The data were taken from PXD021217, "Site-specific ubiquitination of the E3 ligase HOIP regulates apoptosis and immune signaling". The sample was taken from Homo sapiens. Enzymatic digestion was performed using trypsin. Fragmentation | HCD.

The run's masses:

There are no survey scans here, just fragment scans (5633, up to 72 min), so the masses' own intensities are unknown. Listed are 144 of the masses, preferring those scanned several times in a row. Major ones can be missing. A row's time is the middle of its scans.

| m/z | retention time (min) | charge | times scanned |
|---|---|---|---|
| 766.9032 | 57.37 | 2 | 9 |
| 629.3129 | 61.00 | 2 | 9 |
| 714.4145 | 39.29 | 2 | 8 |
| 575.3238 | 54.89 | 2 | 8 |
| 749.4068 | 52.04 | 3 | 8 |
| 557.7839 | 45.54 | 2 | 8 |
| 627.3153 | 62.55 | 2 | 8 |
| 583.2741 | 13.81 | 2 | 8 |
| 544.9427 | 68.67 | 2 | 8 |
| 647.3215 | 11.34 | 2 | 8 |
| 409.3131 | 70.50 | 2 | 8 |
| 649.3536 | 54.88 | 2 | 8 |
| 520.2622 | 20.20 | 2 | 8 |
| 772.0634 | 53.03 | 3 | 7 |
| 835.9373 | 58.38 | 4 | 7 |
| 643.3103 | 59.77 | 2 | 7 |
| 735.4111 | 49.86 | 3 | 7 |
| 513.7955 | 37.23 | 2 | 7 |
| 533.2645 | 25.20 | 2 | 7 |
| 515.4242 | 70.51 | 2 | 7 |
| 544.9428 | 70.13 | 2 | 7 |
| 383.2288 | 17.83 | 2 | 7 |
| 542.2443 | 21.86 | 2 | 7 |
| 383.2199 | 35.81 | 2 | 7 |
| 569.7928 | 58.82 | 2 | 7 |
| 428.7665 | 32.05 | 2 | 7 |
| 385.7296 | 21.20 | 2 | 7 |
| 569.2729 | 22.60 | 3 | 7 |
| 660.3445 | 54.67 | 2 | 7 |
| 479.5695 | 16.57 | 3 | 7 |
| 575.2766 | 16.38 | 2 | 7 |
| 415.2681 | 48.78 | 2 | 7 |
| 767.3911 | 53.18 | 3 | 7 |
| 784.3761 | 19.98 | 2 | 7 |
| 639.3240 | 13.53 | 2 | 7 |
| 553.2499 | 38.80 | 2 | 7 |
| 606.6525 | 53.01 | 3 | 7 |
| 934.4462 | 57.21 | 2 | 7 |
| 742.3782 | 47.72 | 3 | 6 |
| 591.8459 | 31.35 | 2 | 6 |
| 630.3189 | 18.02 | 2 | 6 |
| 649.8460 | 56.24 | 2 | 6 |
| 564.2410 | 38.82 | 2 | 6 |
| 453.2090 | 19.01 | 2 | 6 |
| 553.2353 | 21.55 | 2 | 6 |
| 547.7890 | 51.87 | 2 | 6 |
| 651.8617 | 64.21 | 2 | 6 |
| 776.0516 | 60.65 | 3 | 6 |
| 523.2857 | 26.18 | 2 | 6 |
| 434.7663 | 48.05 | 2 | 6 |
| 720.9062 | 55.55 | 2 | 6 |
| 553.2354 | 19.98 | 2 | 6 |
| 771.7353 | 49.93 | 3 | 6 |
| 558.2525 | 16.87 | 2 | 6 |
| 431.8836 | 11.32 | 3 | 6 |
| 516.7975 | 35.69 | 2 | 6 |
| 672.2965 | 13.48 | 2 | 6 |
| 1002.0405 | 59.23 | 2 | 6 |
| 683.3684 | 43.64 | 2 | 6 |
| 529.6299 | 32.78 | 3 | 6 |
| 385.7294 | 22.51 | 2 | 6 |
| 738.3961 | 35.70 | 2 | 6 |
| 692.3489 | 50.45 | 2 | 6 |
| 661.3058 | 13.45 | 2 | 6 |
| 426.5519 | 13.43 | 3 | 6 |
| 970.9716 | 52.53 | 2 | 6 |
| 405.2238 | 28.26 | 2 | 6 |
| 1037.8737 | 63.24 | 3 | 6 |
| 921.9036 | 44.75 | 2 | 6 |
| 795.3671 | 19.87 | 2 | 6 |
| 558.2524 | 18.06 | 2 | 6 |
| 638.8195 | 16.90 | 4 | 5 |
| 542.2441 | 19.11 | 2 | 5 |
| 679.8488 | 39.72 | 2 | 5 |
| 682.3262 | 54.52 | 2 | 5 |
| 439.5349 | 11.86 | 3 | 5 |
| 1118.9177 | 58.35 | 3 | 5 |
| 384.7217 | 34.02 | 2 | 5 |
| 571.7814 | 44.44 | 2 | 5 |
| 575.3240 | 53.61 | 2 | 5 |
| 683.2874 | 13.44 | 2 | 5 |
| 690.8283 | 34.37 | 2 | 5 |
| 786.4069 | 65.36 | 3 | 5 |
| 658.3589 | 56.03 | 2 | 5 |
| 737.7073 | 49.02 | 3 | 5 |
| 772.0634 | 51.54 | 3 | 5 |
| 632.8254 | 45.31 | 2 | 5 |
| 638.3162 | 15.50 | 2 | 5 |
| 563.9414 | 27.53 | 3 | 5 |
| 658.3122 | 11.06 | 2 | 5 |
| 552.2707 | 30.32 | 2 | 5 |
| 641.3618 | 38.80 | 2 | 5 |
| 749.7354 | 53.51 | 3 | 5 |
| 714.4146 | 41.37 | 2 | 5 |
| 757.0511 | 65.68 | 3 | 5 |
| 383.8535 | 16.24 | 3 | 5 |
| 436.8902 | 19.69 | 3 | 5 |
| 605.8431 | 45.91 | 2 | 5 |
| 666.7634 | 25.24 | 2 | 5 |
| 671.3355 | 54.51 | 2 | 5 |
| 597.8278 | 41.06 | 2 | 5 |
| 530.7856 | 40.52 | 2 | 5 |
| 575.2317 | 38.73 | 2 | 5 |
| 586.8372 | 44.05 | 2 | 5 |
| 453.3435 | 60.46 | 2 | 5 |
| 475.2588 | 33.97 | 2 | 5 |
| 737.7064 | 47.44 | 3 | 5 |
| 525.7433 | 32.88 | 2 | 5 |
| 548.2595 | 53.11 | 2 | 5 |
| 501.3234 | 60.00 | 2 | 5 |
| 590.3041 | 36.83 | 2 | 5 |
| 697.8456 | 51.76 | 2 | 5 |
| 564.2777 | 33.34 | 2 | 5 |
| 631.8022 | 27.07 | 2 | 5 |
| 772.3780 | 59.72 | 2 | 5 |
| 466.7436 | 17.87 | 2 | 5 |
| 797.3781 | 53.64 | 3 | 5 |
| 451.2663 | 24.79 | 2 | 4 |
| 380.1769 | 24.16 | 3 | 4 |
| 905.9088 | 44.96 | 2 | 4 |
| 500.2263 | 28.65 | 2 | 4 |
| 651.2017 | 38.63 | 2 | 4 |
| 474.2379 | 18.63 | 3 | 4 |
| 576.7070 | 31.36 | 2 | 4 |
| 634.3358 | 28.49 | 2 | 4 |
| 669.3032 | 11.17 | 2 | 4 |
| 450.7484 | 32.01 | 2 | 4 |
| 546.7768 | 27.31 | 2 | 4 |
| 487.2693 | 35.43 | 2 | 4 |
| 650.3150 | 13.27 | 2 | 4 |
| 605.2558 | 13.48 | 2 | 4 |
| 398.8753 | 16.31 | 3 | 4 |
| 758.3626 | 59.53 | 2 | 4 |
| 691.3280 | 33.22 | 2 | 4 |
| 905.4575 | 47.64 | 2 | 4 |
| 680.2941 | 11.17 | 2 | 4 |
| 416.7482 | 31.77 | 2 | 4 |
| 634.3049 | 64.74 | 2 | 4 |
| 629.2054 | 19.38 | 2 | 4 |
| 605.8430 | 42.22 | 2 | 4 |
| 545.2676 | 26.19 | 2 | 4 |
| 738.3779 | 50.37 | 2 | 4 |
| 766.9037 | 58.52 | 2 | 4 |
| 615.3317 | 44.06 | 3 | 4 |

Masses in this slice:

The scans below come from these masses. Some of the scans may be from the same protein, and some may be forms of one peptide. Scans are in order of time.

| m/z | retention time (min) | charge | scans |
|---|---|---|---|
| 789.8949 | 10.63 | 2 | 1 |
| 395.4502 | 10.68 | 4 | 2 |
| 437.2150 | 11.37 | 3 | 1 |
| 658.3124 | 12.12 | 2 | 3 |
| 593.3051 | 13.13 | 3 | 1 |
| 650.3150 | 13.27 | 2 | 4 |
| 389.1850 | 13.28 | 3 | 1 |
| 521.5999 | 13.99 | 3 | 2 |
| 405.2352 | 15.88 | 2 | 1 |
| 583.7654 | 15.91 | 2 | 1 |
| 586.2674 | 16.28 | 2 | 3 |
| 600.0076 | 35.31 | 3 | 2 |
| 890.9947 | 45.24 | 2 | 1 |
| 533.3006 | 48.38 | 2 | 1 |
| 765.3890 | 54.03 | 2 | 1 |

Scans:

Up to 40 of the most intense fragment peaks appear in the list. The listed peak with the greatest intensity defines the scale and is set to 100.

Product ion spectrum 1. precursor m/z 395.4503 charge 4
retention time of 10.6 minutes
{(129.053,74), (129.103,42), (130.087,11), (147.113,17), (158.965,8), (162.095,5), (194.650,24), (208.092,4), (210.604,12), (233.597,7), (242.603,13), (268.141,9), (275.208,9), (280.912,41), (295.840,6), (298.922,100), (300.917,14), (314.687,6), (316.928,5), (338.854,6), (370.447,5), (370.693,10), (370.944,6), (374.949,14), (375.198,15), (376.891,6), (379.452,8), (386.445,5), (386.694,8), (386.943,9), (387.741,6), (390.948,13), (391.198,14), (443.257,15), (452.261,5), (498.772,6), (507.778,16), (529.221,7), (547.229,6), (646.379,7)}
Interpreted peaks: y1 147.113, y2 275.208, y3 2+ 194.650, y5 646.379, y6 2+ 387.741, y7 2+ 452.261, b4 547.229, y1-H2O 129.103, y1-NH3 130.087, y5-H2O 2+ 314.687, y7-H2O 2+ 443.257, y8-H2O 2+ 507.778, b2-H2O 268.141, b3-H2O 2+ 208.092, b4-H2O 529.221, precursor-CH4SO 4+ 379.452, precursor-H2O 4+ 390.948, precursor-NH3 4+ 391.198
What it could be: {"ERM[+15.9949]NEEKEELKK": "99%"}
Protein: TNFAIP3-interacting protein 1 (TNIP1, Q15025)

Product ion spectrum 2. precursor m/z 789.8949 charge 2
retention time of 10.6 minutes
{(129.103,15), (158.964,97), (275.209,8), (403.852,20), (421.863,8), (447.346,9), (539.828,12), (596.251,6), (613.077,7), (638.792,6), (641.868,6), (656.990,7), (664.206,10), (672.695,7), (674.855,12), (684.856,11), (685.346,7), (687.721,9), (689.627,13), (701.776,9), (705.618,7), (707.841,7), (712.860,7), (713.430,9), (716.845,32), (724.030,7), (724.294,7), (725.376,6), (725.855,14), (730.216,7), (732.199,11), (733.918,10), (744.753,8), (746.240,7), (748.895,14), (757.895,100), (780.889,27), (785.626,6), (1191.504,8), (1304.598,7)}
Interpreted peaks: y2 275.209, y11 2+ 725.376, b9 1191.504, b9 2+ 596.251, b10 1304.598, b11 2+ 716.845, y1-H2O 129.103, b11-H2O 2+ 707.841, precursor-CH4SO 2+ 757.895, precursor-H2O 2+ 780.889
What it could be: {"ERM[+15.9949]NEEKEELKK": "90%"}
Protein: TNFAIP3-interacting protein 1 (TNIP1, Q15025)

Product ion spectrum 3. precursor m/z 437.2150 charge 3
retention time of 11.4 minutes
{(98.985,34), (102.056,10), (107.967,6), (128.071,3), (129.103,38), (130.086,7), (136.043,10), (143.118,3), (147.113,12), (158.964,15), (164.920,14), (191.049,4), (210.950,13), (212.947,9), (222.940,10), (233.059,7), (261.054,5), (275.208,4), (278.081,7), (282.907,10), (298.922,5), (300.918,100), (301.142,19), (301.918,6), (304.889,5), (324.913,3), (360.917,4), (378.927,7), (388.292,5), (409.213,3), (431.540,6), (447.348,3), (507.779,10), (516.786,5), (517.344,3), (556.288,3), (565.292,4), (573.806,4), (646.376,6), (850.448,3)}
Relative to scan 1, the neutral mass is about 269.15 Da lighter. Shared peaks include scan 1's y1, y2 and y5. Shifted by that mass: scan 1's b4 to 278.081 (b2 here).
Interpreted peaks: y1 147.113, y2 275.208, y3 388.292, y5 646.376, y8 2+ 516.786, y9 2+ 573.806, b2 278.081, y1-H2O 129.103, y1-NH3 130.086, y8-H2O 2+ 507.779, y9-NH3 2+ 565.292, b2-NH3 261.054, a1 136.043, precursor-NH3 3+ 431.540, immonium E 102.056
What it could be: {"M[+31.9898]NEEKEELKK": "90%"}
Protein: TNFAIP3-interacting protein 1 (TNIP1, Q15025)

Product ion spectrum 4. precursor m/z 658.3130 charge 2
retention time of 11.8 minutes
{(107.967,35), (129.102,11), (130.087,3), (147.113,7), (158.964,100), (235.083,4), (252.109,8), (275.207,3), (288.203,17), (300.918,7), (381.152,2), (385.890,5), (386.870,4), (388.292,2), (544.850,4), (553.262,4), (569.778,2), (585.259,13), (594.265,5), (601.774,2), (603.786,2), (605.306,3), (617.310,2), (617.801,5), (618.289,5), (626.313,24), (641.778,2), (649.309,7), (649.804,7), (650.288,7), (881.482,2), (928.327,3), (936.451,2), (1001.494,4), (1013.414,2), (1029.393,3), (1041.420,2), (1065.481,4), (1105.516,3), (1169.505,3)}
Interpreted peaks: y1 147.113, y2 275.207, y3 388.292, b7 928.327, b8 1041.420, b9 1169.505, b9 2+ 585.259, y1-H2O 129.102, y1-NH3 130.087, b9-CH4SO 1105.516, precursor-CH4SO 2+ 626.313, precursor-H2O 2+ 649.309, precursor-NH3 2+ 649.804
What it could be: {"M[+15.9949]NEEKEELKK plus a sodium ion in place of a proton (+21.982 Da), site not determined": "30%", "none of these": "70%"}
Protein: TNFAIP3-interacting protein 1 (TNIP1, Q15025), if the peptide is right

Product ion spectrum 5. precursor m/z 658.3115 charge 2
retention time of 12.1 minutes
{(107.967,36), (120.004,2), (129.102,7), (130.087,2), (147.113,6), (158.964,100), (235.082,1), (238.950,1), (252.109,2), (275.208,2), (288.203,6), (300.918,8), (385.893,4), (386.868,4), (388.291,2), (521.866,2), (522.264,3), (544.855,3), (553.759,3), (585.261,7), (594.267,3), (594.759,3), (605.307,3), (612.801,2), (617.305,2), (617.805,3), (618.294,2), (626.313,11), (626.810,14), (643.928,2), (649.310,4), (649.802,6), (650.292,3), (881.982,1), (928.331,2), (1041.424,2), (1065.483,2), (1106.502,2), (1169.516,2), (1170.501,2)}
Interpreted peaks: y1 147.113, y2 275.208, y3 388.291, b7 928.331, b8 1041.424, b9 1169.516, b9 2+ 585.261, y1-H2O 129.102, y1-NH3 130.087, precursor-CH4SO 2+ 626.313, precursor-H2O 2+ 649.310, precursor-NH3 2+ 649.802, precursor-CH4SO 2+ isotope 626.810
What it could be: {"M[+15.9949]NEEKEELKK plus a sodium ion in place of a proton (+21.982 Da), site not determined": "30%", "none of these": "70%"}
Protein: TNFAIP3-interacting protein 1 (TNIP1, Q15025), if the peptide is right

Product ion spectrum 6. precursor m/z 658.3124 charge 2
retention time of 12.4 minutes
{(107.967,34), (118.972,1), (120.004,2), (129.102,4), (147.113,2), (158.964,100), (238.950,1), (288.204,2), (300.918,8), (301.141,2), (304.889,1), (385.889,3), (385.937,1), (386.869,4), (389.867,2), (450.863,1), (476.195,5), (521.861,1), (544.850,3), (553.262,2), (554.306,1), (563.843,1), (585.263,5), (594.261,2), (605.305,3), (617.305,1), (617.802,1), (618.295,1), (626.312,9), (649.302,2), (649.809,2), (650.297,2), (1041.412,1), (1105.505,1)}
Interpreted peaks: y1 147.113, b8 1041.412, b9 2+ 585.263, y1-H2O 129.102, precursor-CH4SO 2+ 626.312, precursor-H2O 2+ 649.302, precursor-NH3 2+ 649.809
What it could be: {"M[+15.9949]NEEKEELKK, carrying a sodium ion in place of a proton (+21.982 Da) at an undetermined site": "25%", "none of these": "75%"}
Protein: TNFAIP3-interacting protein 1 (TNIP1, Q15025), if the peptide is right

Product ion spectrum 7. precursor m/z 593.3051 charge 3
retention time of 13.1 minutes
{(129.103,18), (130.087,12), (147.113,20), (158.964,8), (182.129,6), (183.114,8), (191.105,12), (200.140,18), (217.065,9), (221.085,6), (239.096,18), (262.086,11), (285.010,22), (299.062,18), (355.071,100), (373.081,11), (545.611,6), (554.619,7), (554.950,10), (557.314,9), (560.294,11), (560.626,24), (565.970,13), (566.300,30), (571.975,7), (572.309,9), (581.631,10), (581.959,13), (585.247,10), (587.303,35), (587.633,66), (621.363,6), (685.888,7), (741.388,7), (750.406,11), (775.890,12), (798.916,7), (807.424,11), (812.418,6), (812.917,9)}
Interpreted peaks: y1 147.113, b2 262.086, y1-H2O 129.103, y1-NH3 130.087, y9-NH3 2+ 557.314, y10-NH3 2+ 621.363, y11-NH3 2+ 685.888, y12-NH3 2+ 750.406, y13-NH3 2+ 807.424, precursor-CH4SO 3+ 571.975, precursor-H2O 3+ 587.303, precursor-NH3 3+ 587.633, precursor-CH4SO 3+ isotope 572.309
What it could be: {"M[+15.9949]NEEKEELKKQVEK": "60%", "none of these": "40%"}
Protein: TNFAIP3-interacting protein 1 (TNIP1, Q15025), if the peptide is right

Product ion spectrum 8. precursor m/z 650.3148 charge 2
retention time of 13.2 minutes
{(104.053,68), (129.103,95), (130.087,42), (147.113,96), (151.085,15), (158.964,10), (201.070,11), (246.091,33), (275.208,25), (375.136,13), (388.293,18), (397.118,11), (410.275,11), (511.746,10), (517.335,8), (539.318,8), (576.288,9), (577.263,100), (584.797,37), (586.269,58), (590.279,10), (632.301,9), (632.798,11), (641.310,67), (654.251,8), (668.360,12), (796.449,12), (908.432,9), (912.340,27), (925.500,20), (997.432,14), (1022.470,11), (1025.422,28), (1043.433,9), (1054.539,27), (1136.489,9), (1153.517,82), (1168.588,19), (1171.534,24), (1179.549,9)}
Relative to scan 3, the neutral mass is about 10.01 Da lighter. Shared peaks include scan 3's y1, y2 and y3.
Interpreted peaks: y1 147.113, y2 275.208, y3 388.293, y4 517.335, y7 925.500, y8 1054.539, y9 1168.588, y9 2+ 584.797, b2 246.091, b3 375.136, b5 654.251, b7 912.340, b8 1025.422, b9 1153.517, b9 2+ 577.263, y1-H2O 129.103, y1-NH3 130.087, y9-NH3 2+ 576.288, b9-NH3 1136.489, a8 997.432, precursor-H2O 2+ 641.310, immonium M 104.053
What it could be: {"MNEEKEELKK with a sodium ion in place of a proton (+21.982 Da); the site is not settled": "90%"}
Protein: TNFAIP3-interacting protein 1 (TNIP1, Q15025)

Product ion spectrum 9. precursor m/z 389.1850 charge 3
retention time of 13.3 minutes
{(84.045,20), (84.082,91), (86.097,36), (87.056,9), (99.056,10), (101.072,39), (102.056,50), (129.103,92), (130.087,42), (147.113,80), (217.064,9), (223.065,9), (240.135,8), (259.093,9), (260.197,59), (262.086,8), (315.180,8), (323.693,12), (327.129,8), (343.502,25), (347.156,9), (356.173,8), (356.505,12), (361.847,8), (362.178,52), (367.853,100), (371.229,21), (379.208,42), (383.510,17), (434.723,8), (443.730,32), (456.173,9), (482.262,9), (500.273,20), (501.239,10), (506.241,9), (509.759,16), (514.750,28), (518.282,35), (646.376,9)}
Interpreted peaks: y1 147.113, y2 260.197, y4 518.282, y5 646.376, y5 2+ 323.693, y8 2+ 509.759, b2 262.086, y1-H2O 129.103, y1-NH3 130.087, y3-H2O 371.229, y4-H2O 500.273, y5-NH3 2+ 315.180, y6-H2O 2+ 379.208, y7-H2O 2+ 443.730, y8-NH3 2+ 501.239, b3-CH4SO 327.129, b4-CH4SO 456.173, precursor-CH4SO 3+ 367.853, precursor-NH3 3+ 383.510, internal-EE 259.093, immonium E-H2O 84.045, immonium K-NH3 84.082, immonium L/I 86.097, immonium N 87.056, immonium E 102.056
What it could be: {"M[+15.9949]NEEKEELK": "99%"}
Protein: TNFAIP3-interacting protein 1 (TNIP1, Q15025)

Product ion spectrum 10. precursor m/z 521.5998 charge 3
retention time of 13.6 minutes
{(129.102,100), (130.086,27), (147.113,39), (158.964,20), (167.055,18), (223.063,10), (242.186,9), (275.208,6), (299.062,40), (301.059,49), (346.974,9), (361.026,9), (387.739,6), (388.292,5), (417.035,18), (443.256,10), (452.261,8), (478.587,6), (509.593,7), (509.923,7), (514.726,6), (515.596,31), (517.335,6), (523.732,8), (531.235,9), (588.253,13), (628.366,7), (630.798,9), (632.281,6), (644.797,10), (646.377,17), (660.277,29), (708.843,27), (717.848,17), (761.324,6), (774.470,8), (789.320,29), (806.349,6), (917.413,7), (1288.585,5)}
Against scan 1, the neutral mass is about 15.99 Da lighter. Shared peaks include scan 1's y1, y2, y5, y6 2+ and y7 2+. Shifted by that mass: that scan's b4 to 531.235.
Interpreted peaks: y1 147.113, y2 275.208, y3 388.292, y4 517.335, y5 646.377, y6 774.470, y6 2+ 387.739, y7 2+ 452.261, y11 3+ 478.587, b4 531.235, b5 660.277, b6 789.320, b7 917.413, b8 2+ 523.732, b9 2+ 588.253, b10 1288.585, b10 2+ 644.797, b11 2+ 708.843, y1-H2O 129.102, y1-NH3 130.086, y5-H2O 628.366, y7-H2O 2+ 443.256, b8-H2O 2+ 514.726, a5 632.281, a6 761.324, precursor-H2O 3+ 515.596, internal-LK 242.186
What it could be: {"ERMNEEKEELKK": "99%"}
Protein: TNFAIP3-interacting protein 1 (TNIP1, Q15025)

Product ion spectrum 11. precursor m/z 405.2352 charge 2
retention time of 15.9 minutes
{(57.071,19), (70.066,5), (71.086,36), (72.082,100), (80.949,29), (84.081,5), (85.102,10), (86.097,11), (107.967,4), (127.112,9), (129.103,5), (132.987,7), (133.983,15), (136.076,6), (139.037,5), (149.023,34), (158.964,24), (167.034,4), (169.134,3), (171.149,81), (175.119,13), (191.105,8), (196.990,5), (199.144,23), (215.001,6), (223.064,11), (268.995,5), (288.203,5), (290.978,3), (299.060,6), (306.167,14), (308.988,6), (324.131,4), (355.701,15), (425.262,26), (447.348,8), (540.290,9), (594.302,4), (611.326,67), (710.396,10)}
Interpreted peaks: y1 175.119, y2 288.203, y3 425.262, y4 540.290, y5 611.326, y5 2+ 306.167, y6 710.396, y6 2+ 355.701, b2 199.144, y5-NH3 594.302, a2 171.149, internal-ADH 324.131, immonium V 72.082, immonium L/I 86.097
What it could be: {"VVADHIR": "99%"}
Protein: Alanine--tRNA ligase, mitochondrial (AARS2, Q5JTZ9)

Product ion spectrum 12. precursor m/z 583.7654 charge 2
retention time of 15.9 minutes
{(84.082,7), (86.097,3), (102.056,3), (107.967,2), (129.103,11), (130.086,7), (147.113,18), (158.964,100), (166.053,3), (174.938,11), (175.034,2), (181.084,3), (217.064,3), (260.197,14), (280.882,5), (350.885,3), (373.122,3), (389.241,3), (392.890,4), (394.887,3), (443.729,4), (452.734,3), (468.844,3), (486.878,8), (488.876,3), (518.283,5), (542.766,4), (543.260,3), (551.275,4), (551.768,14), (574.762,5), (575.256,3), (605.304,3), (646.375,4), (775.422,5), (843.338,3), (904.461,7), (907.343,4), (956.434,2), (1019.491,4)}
Against scan 9, this peptide measures about 0.98 Da heavier. Recurring here: that scan's y1, y2, y4 and y5.
Interpreted peaks: y1 147.113, y2 260.197, y3 389.241, y4 518.283, y5 646.375, y6 775.422, y7 904.461, y7 2+ 452.734, y8 1019.491, b7 907.343, y1-H2O 129.103, y1-NH3 130.086, y7-H2O 2+ 443.729, b7-CH4SO 843.338, precursor-CH4SO 2+ 551.768, precursor-H2O 2+ 574.762, precursor-NH3 2+ 575.256, immonium K-NH3 84.082, immonium L/I 86.097, immonium E 102.056
What it could be: {"M[+15.9949]N[+0.9840]EEKEELK": "99%"}
Protein: TNFAIP3-interacting protein 1 (TNIP1, Q15025)

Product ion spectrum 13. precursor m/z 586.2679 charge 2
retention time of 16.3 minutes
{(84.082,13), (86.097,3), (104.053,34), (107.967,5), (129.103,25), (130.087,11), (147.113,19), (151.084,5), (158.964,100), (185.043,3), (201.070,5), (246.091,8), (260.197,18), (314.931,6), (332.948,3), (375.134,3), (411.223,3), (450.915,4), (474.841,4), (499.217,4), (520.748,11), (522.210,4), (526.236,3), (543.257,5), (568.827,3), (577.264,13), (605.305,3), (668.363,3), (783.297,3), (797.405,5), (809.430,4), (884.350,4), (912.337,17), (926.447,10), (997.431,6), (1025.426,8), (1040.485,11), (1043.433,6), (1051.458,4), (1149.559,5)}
Relative to scan 8, this peptide measures about 128.09 Da lighter. Shared peaks include that scan's b2, b3, b7, b8 and y1. Moved by the same mass, divided by the ion's charge: scan 8's y3 to 260.197 (y2 here), y7 to 797.405 (y6 here), y8 to 926.447 (y7 here), y9 to 1040.485 (y8 here), y9 2+ to 520.748 (y8 2+ here).
Interpreted peaks: y1 147.113, y2 260.197, y6 797.405, y7 926.447, y8 1040.485, y8 2+ 520.748, b2 246.091, b3 375.134, b6 783.297, b7 912.337, b8 1025.426, y1-H2O 129.103, y1-NH3 130.087, a7 884.350, a8 997.431, precursor-H2O 2+ 577.264, immonium K-NH3 84.082, immonium L/I 86.097, immonium M 104.053
What it could be: {"MNEEKEELK, carrying a sodium ion in place of a proton (+21.982 Da) at an undetermined site": "90%"}
Protein: TNFAIP3-interacting protein 1 (TNIP1, Q15025)

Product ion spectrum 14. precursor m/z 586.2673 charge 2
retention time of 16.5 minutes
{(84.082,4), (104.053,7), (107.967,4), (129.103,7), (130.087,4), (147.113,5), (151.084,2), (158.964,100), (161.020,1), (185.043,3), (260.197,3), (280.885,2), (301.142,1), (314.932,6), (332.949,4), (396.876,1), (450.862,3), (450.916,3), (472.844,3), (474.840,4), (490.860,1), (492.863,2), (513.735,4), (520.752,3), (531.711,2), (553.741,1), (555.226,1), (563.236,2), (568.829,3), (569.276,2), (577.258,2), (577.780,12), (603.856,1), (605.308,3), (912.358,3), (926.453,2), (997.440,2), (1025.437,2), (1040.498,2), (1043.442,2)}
Interpreted peaks: y1 147.113, y2 260.197, y7 926.453, y8 1040.498, y8 2+ 520.752, b7 912.358, b8 1025.437, y1-H2O 129.103, y1-NH3 130.087, a8 997.440, precursor-H2O 2+ 577.258, immonium K-NH3 84.082, immonium M 104.053
What it could be: {"MNEEKEELK + a sodium ion in place of a proton (+21.982 Da) (site open)": "40%", "none of these": "60%"}
Protein: TNFAIP3-interacting protein 1 (TNIP1, Q15025), if the peptide is right

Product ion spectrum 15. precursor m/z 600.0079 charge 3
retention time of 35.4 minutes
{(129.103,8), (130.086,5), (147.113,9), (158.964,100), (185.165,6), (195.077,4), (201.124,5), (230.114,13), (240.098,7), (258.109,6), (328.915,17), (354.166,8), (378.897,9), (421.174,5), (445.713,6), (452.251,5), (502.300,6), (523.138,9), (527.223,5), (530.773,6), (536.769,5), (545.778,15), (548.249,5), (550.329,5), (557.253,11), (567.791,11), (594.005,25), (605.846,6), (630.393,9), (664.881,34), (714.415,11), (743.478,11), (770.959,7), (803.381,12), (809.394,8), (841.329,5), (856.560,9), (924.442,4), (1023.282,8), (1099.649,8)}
Interpreted peaks: y1 147.113, y4 502.300, y5 630.393, y6 743.478, y7 856.560, y9 1099.649, y9 2+ 550.329, y11 2+ 664.881, y12 2+ 714.415, y13 2+ 770.959, b2 258.109, y1-H2O 129.103, y1-NH3 130.086, y10-NH3 2+ 605.846, b2-H2O 240.098, b3-NH3 354.166, b4-H2O 452.251, b8-H2O 924.442, a2 230.114, precursor-H2O 3+ 594.005, internal-VT 201.124
What it could be: {"QELVTQNELLKQQVK": "99%"}
Protein: TNFAIP3-interacting protein 1 (TNIP1, Q15025)

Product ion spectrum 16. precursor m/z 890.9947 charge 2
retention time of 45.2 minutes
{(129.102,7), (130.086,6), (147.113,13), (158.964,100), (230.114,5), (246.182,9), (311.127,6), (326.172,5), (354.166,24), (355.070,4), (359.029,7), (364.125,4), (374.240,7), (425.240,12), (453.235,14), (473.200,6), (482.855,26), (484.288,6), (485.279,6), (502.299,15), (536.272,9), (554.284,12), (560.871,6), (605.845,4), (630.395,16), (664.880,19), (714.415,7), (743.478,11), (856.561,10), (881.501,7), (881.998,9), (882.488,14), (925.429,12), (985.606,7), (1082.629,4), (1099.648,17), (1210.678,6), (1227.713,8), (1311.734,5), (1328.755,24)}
Against scan 15, this peptide measures about 17.03 Da lighter. Shared peaks include that scan's y1, y4, y5, y6, y7, y9, y11 2+ and y12 2+.
Interpreted peaks: y1 147.113, y2 246.182, y3 374.240, y4 502.299, y5 630.395, y6 743.478, y7 856.561, y8 985.606, y9 1099.648, y10 1227.713, y11 1328.755, y11 2+ 664.880, y12 2+ 714.415, b3 354.166, b4 453.235, b5 554.284, b8 925.429, y1-H2O 129.102, y1-NH3 130.086, y4-H2O 484.288, y9-NH3 1082.629, y10-NH3 1210.678, y10-NH3 2+ 605.845, y11-NH3 1311.734, b5-H2O 536.272, a3 326.172, a4 425.240, precursor-H2O 2+ 881.998, precursor-NH3 2+ 882.488, internal-TQ 230.114, internal-TQNE 473.200
What it could be: {"[-17.0265]-QELVTQNELLKQQVK": "99%"}
Protein: TNFAIP3-interacting protein 1 (TNIP1, Q15025)

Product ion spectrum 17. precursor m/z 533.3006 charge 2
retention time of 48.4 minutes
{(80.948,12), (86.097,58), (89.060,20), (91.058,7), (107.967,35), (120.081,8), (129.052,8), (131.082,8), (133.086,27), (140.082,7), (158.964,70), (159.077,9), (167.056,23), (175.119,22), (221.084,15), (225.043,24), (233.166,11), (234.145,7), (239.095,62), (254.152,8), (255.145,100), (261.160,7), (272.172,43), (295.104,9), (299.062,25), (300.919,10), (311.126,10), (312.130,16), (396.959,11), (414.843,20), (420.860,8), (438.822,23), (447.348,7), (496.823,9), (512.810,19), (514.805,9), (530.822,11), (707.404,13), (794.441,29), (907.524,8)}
Interpreted peaks: y2 234.145, y6 707.404, y7 794.441, y8 907.524, b2 159.077, b3-H2O 254.152, a2 131.082, immonium L/I 86.097
What it could be: {"GTLSGW[+3.9949]ILSK": "35%", "none of these": "65%"}
Protein: Calnexin (CANX, P27824), if the peptide is right

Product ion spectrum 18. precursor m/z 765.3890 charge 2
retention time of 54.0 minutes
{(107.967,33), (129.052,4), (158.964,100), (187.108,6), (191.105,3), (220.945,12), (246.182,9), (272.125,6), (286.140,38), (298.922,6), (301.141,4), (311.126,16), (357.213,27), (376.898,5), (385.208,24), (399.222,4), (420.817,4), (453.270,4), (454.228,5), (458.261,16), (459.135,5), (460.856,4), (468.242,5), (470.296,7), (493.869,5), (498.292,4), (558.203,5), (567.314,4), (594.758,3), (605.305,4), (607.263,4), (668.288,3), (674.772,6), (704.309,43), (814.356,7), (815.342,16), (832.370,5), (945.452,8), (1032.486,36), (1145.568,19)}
Interpreted peaks: y2 246.182, y4 458.261, y5 607.263, y6 704.309, y7 832.370, y8 945.452, y9 1032.486, y10 1145.568, b3 286.140, b4 385.208, b5 498.292, y7-H2O 814.356, y7-NH3 815.342, b6-H2O 567.314, a4 357.213, a5 470.296, internal-GDV 272.125, internal-PC[+45.9877]PD 459.135, internal-PC[+45.9877]PDV 558.203
What it could be: {"LGDVISIQPC[+45.9877]PDVK": "90%"}
Protein: Transitional endoplasmic reticulum ATPase (VCP, P55072)

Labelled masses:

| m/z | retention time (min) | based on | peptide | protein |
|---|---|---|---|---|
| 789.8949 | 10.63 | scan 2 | ERM[+15.9949]NEEKEELKK | TNIP1 |
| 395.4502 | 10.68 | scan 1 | ERM[+15.9949]NEEKEELKK | TNIP1 |
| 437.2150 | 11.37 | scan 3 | M[+31.9898]NEEKEELKK | TNIP1 |
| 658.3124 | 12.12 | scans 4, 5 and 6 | M[+15.9949]NEEKEELKK with a sodium ion in place of a proton (+21.982 Da) (unlocalised) (only a guess) | TNIP1, if the peptide is right |
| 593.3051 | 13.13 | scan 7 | M[+15.9949]NEEKEELKKQVEK (uncertain) | TNIP1, if the peptide is right |
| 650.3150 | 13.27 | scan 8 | MNEEKEELKK, carrying a sodium ion in place of a proton (+21.982 Da) at an undetermined site | TNIP1 |
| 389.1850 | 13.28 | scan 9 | M[+15.9949]NEEKEELK | TNIP1 |
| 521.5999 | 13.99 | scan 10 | ERMNEEKEELKK | TNIP1 |
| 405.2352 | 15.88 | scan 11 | VVADHIR | AARS2 |
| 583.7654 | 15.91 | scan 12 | M[+15.9949]N[+0.9840]EEKEELK | TNIP1 |
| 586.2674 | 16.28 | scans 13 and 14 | MNEEKEELK + a sodium ion in place of a proton (+21.982 Da) (site open) | TNIP1 |
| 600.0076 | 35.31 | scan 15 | QELVTQNELLKQQVK | TNIP1 |
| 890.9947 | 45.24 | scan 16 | [-17.0265]-QELVTQNELLKQQVK | TNIP1 |
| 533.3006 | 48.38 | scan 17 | GTLSGW[+3.9949]ILSK (only a guess) | CANX, if the peptide is right |
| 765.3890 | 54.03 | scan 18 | LGDVISIQPC[+45.9877]PDVK | VCP |

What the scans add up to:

- Scans 1, 2, 3, 8, 9, 10, 12, 13, 15 and 16: 4 peptides of TNFAIP3-interacting protein 1 (TNIP1, Q15025). These scans cover residues 453-467 and 481-492 of its 636 residues. Scans 4, 5, 6, 7 and 14 may belong here too.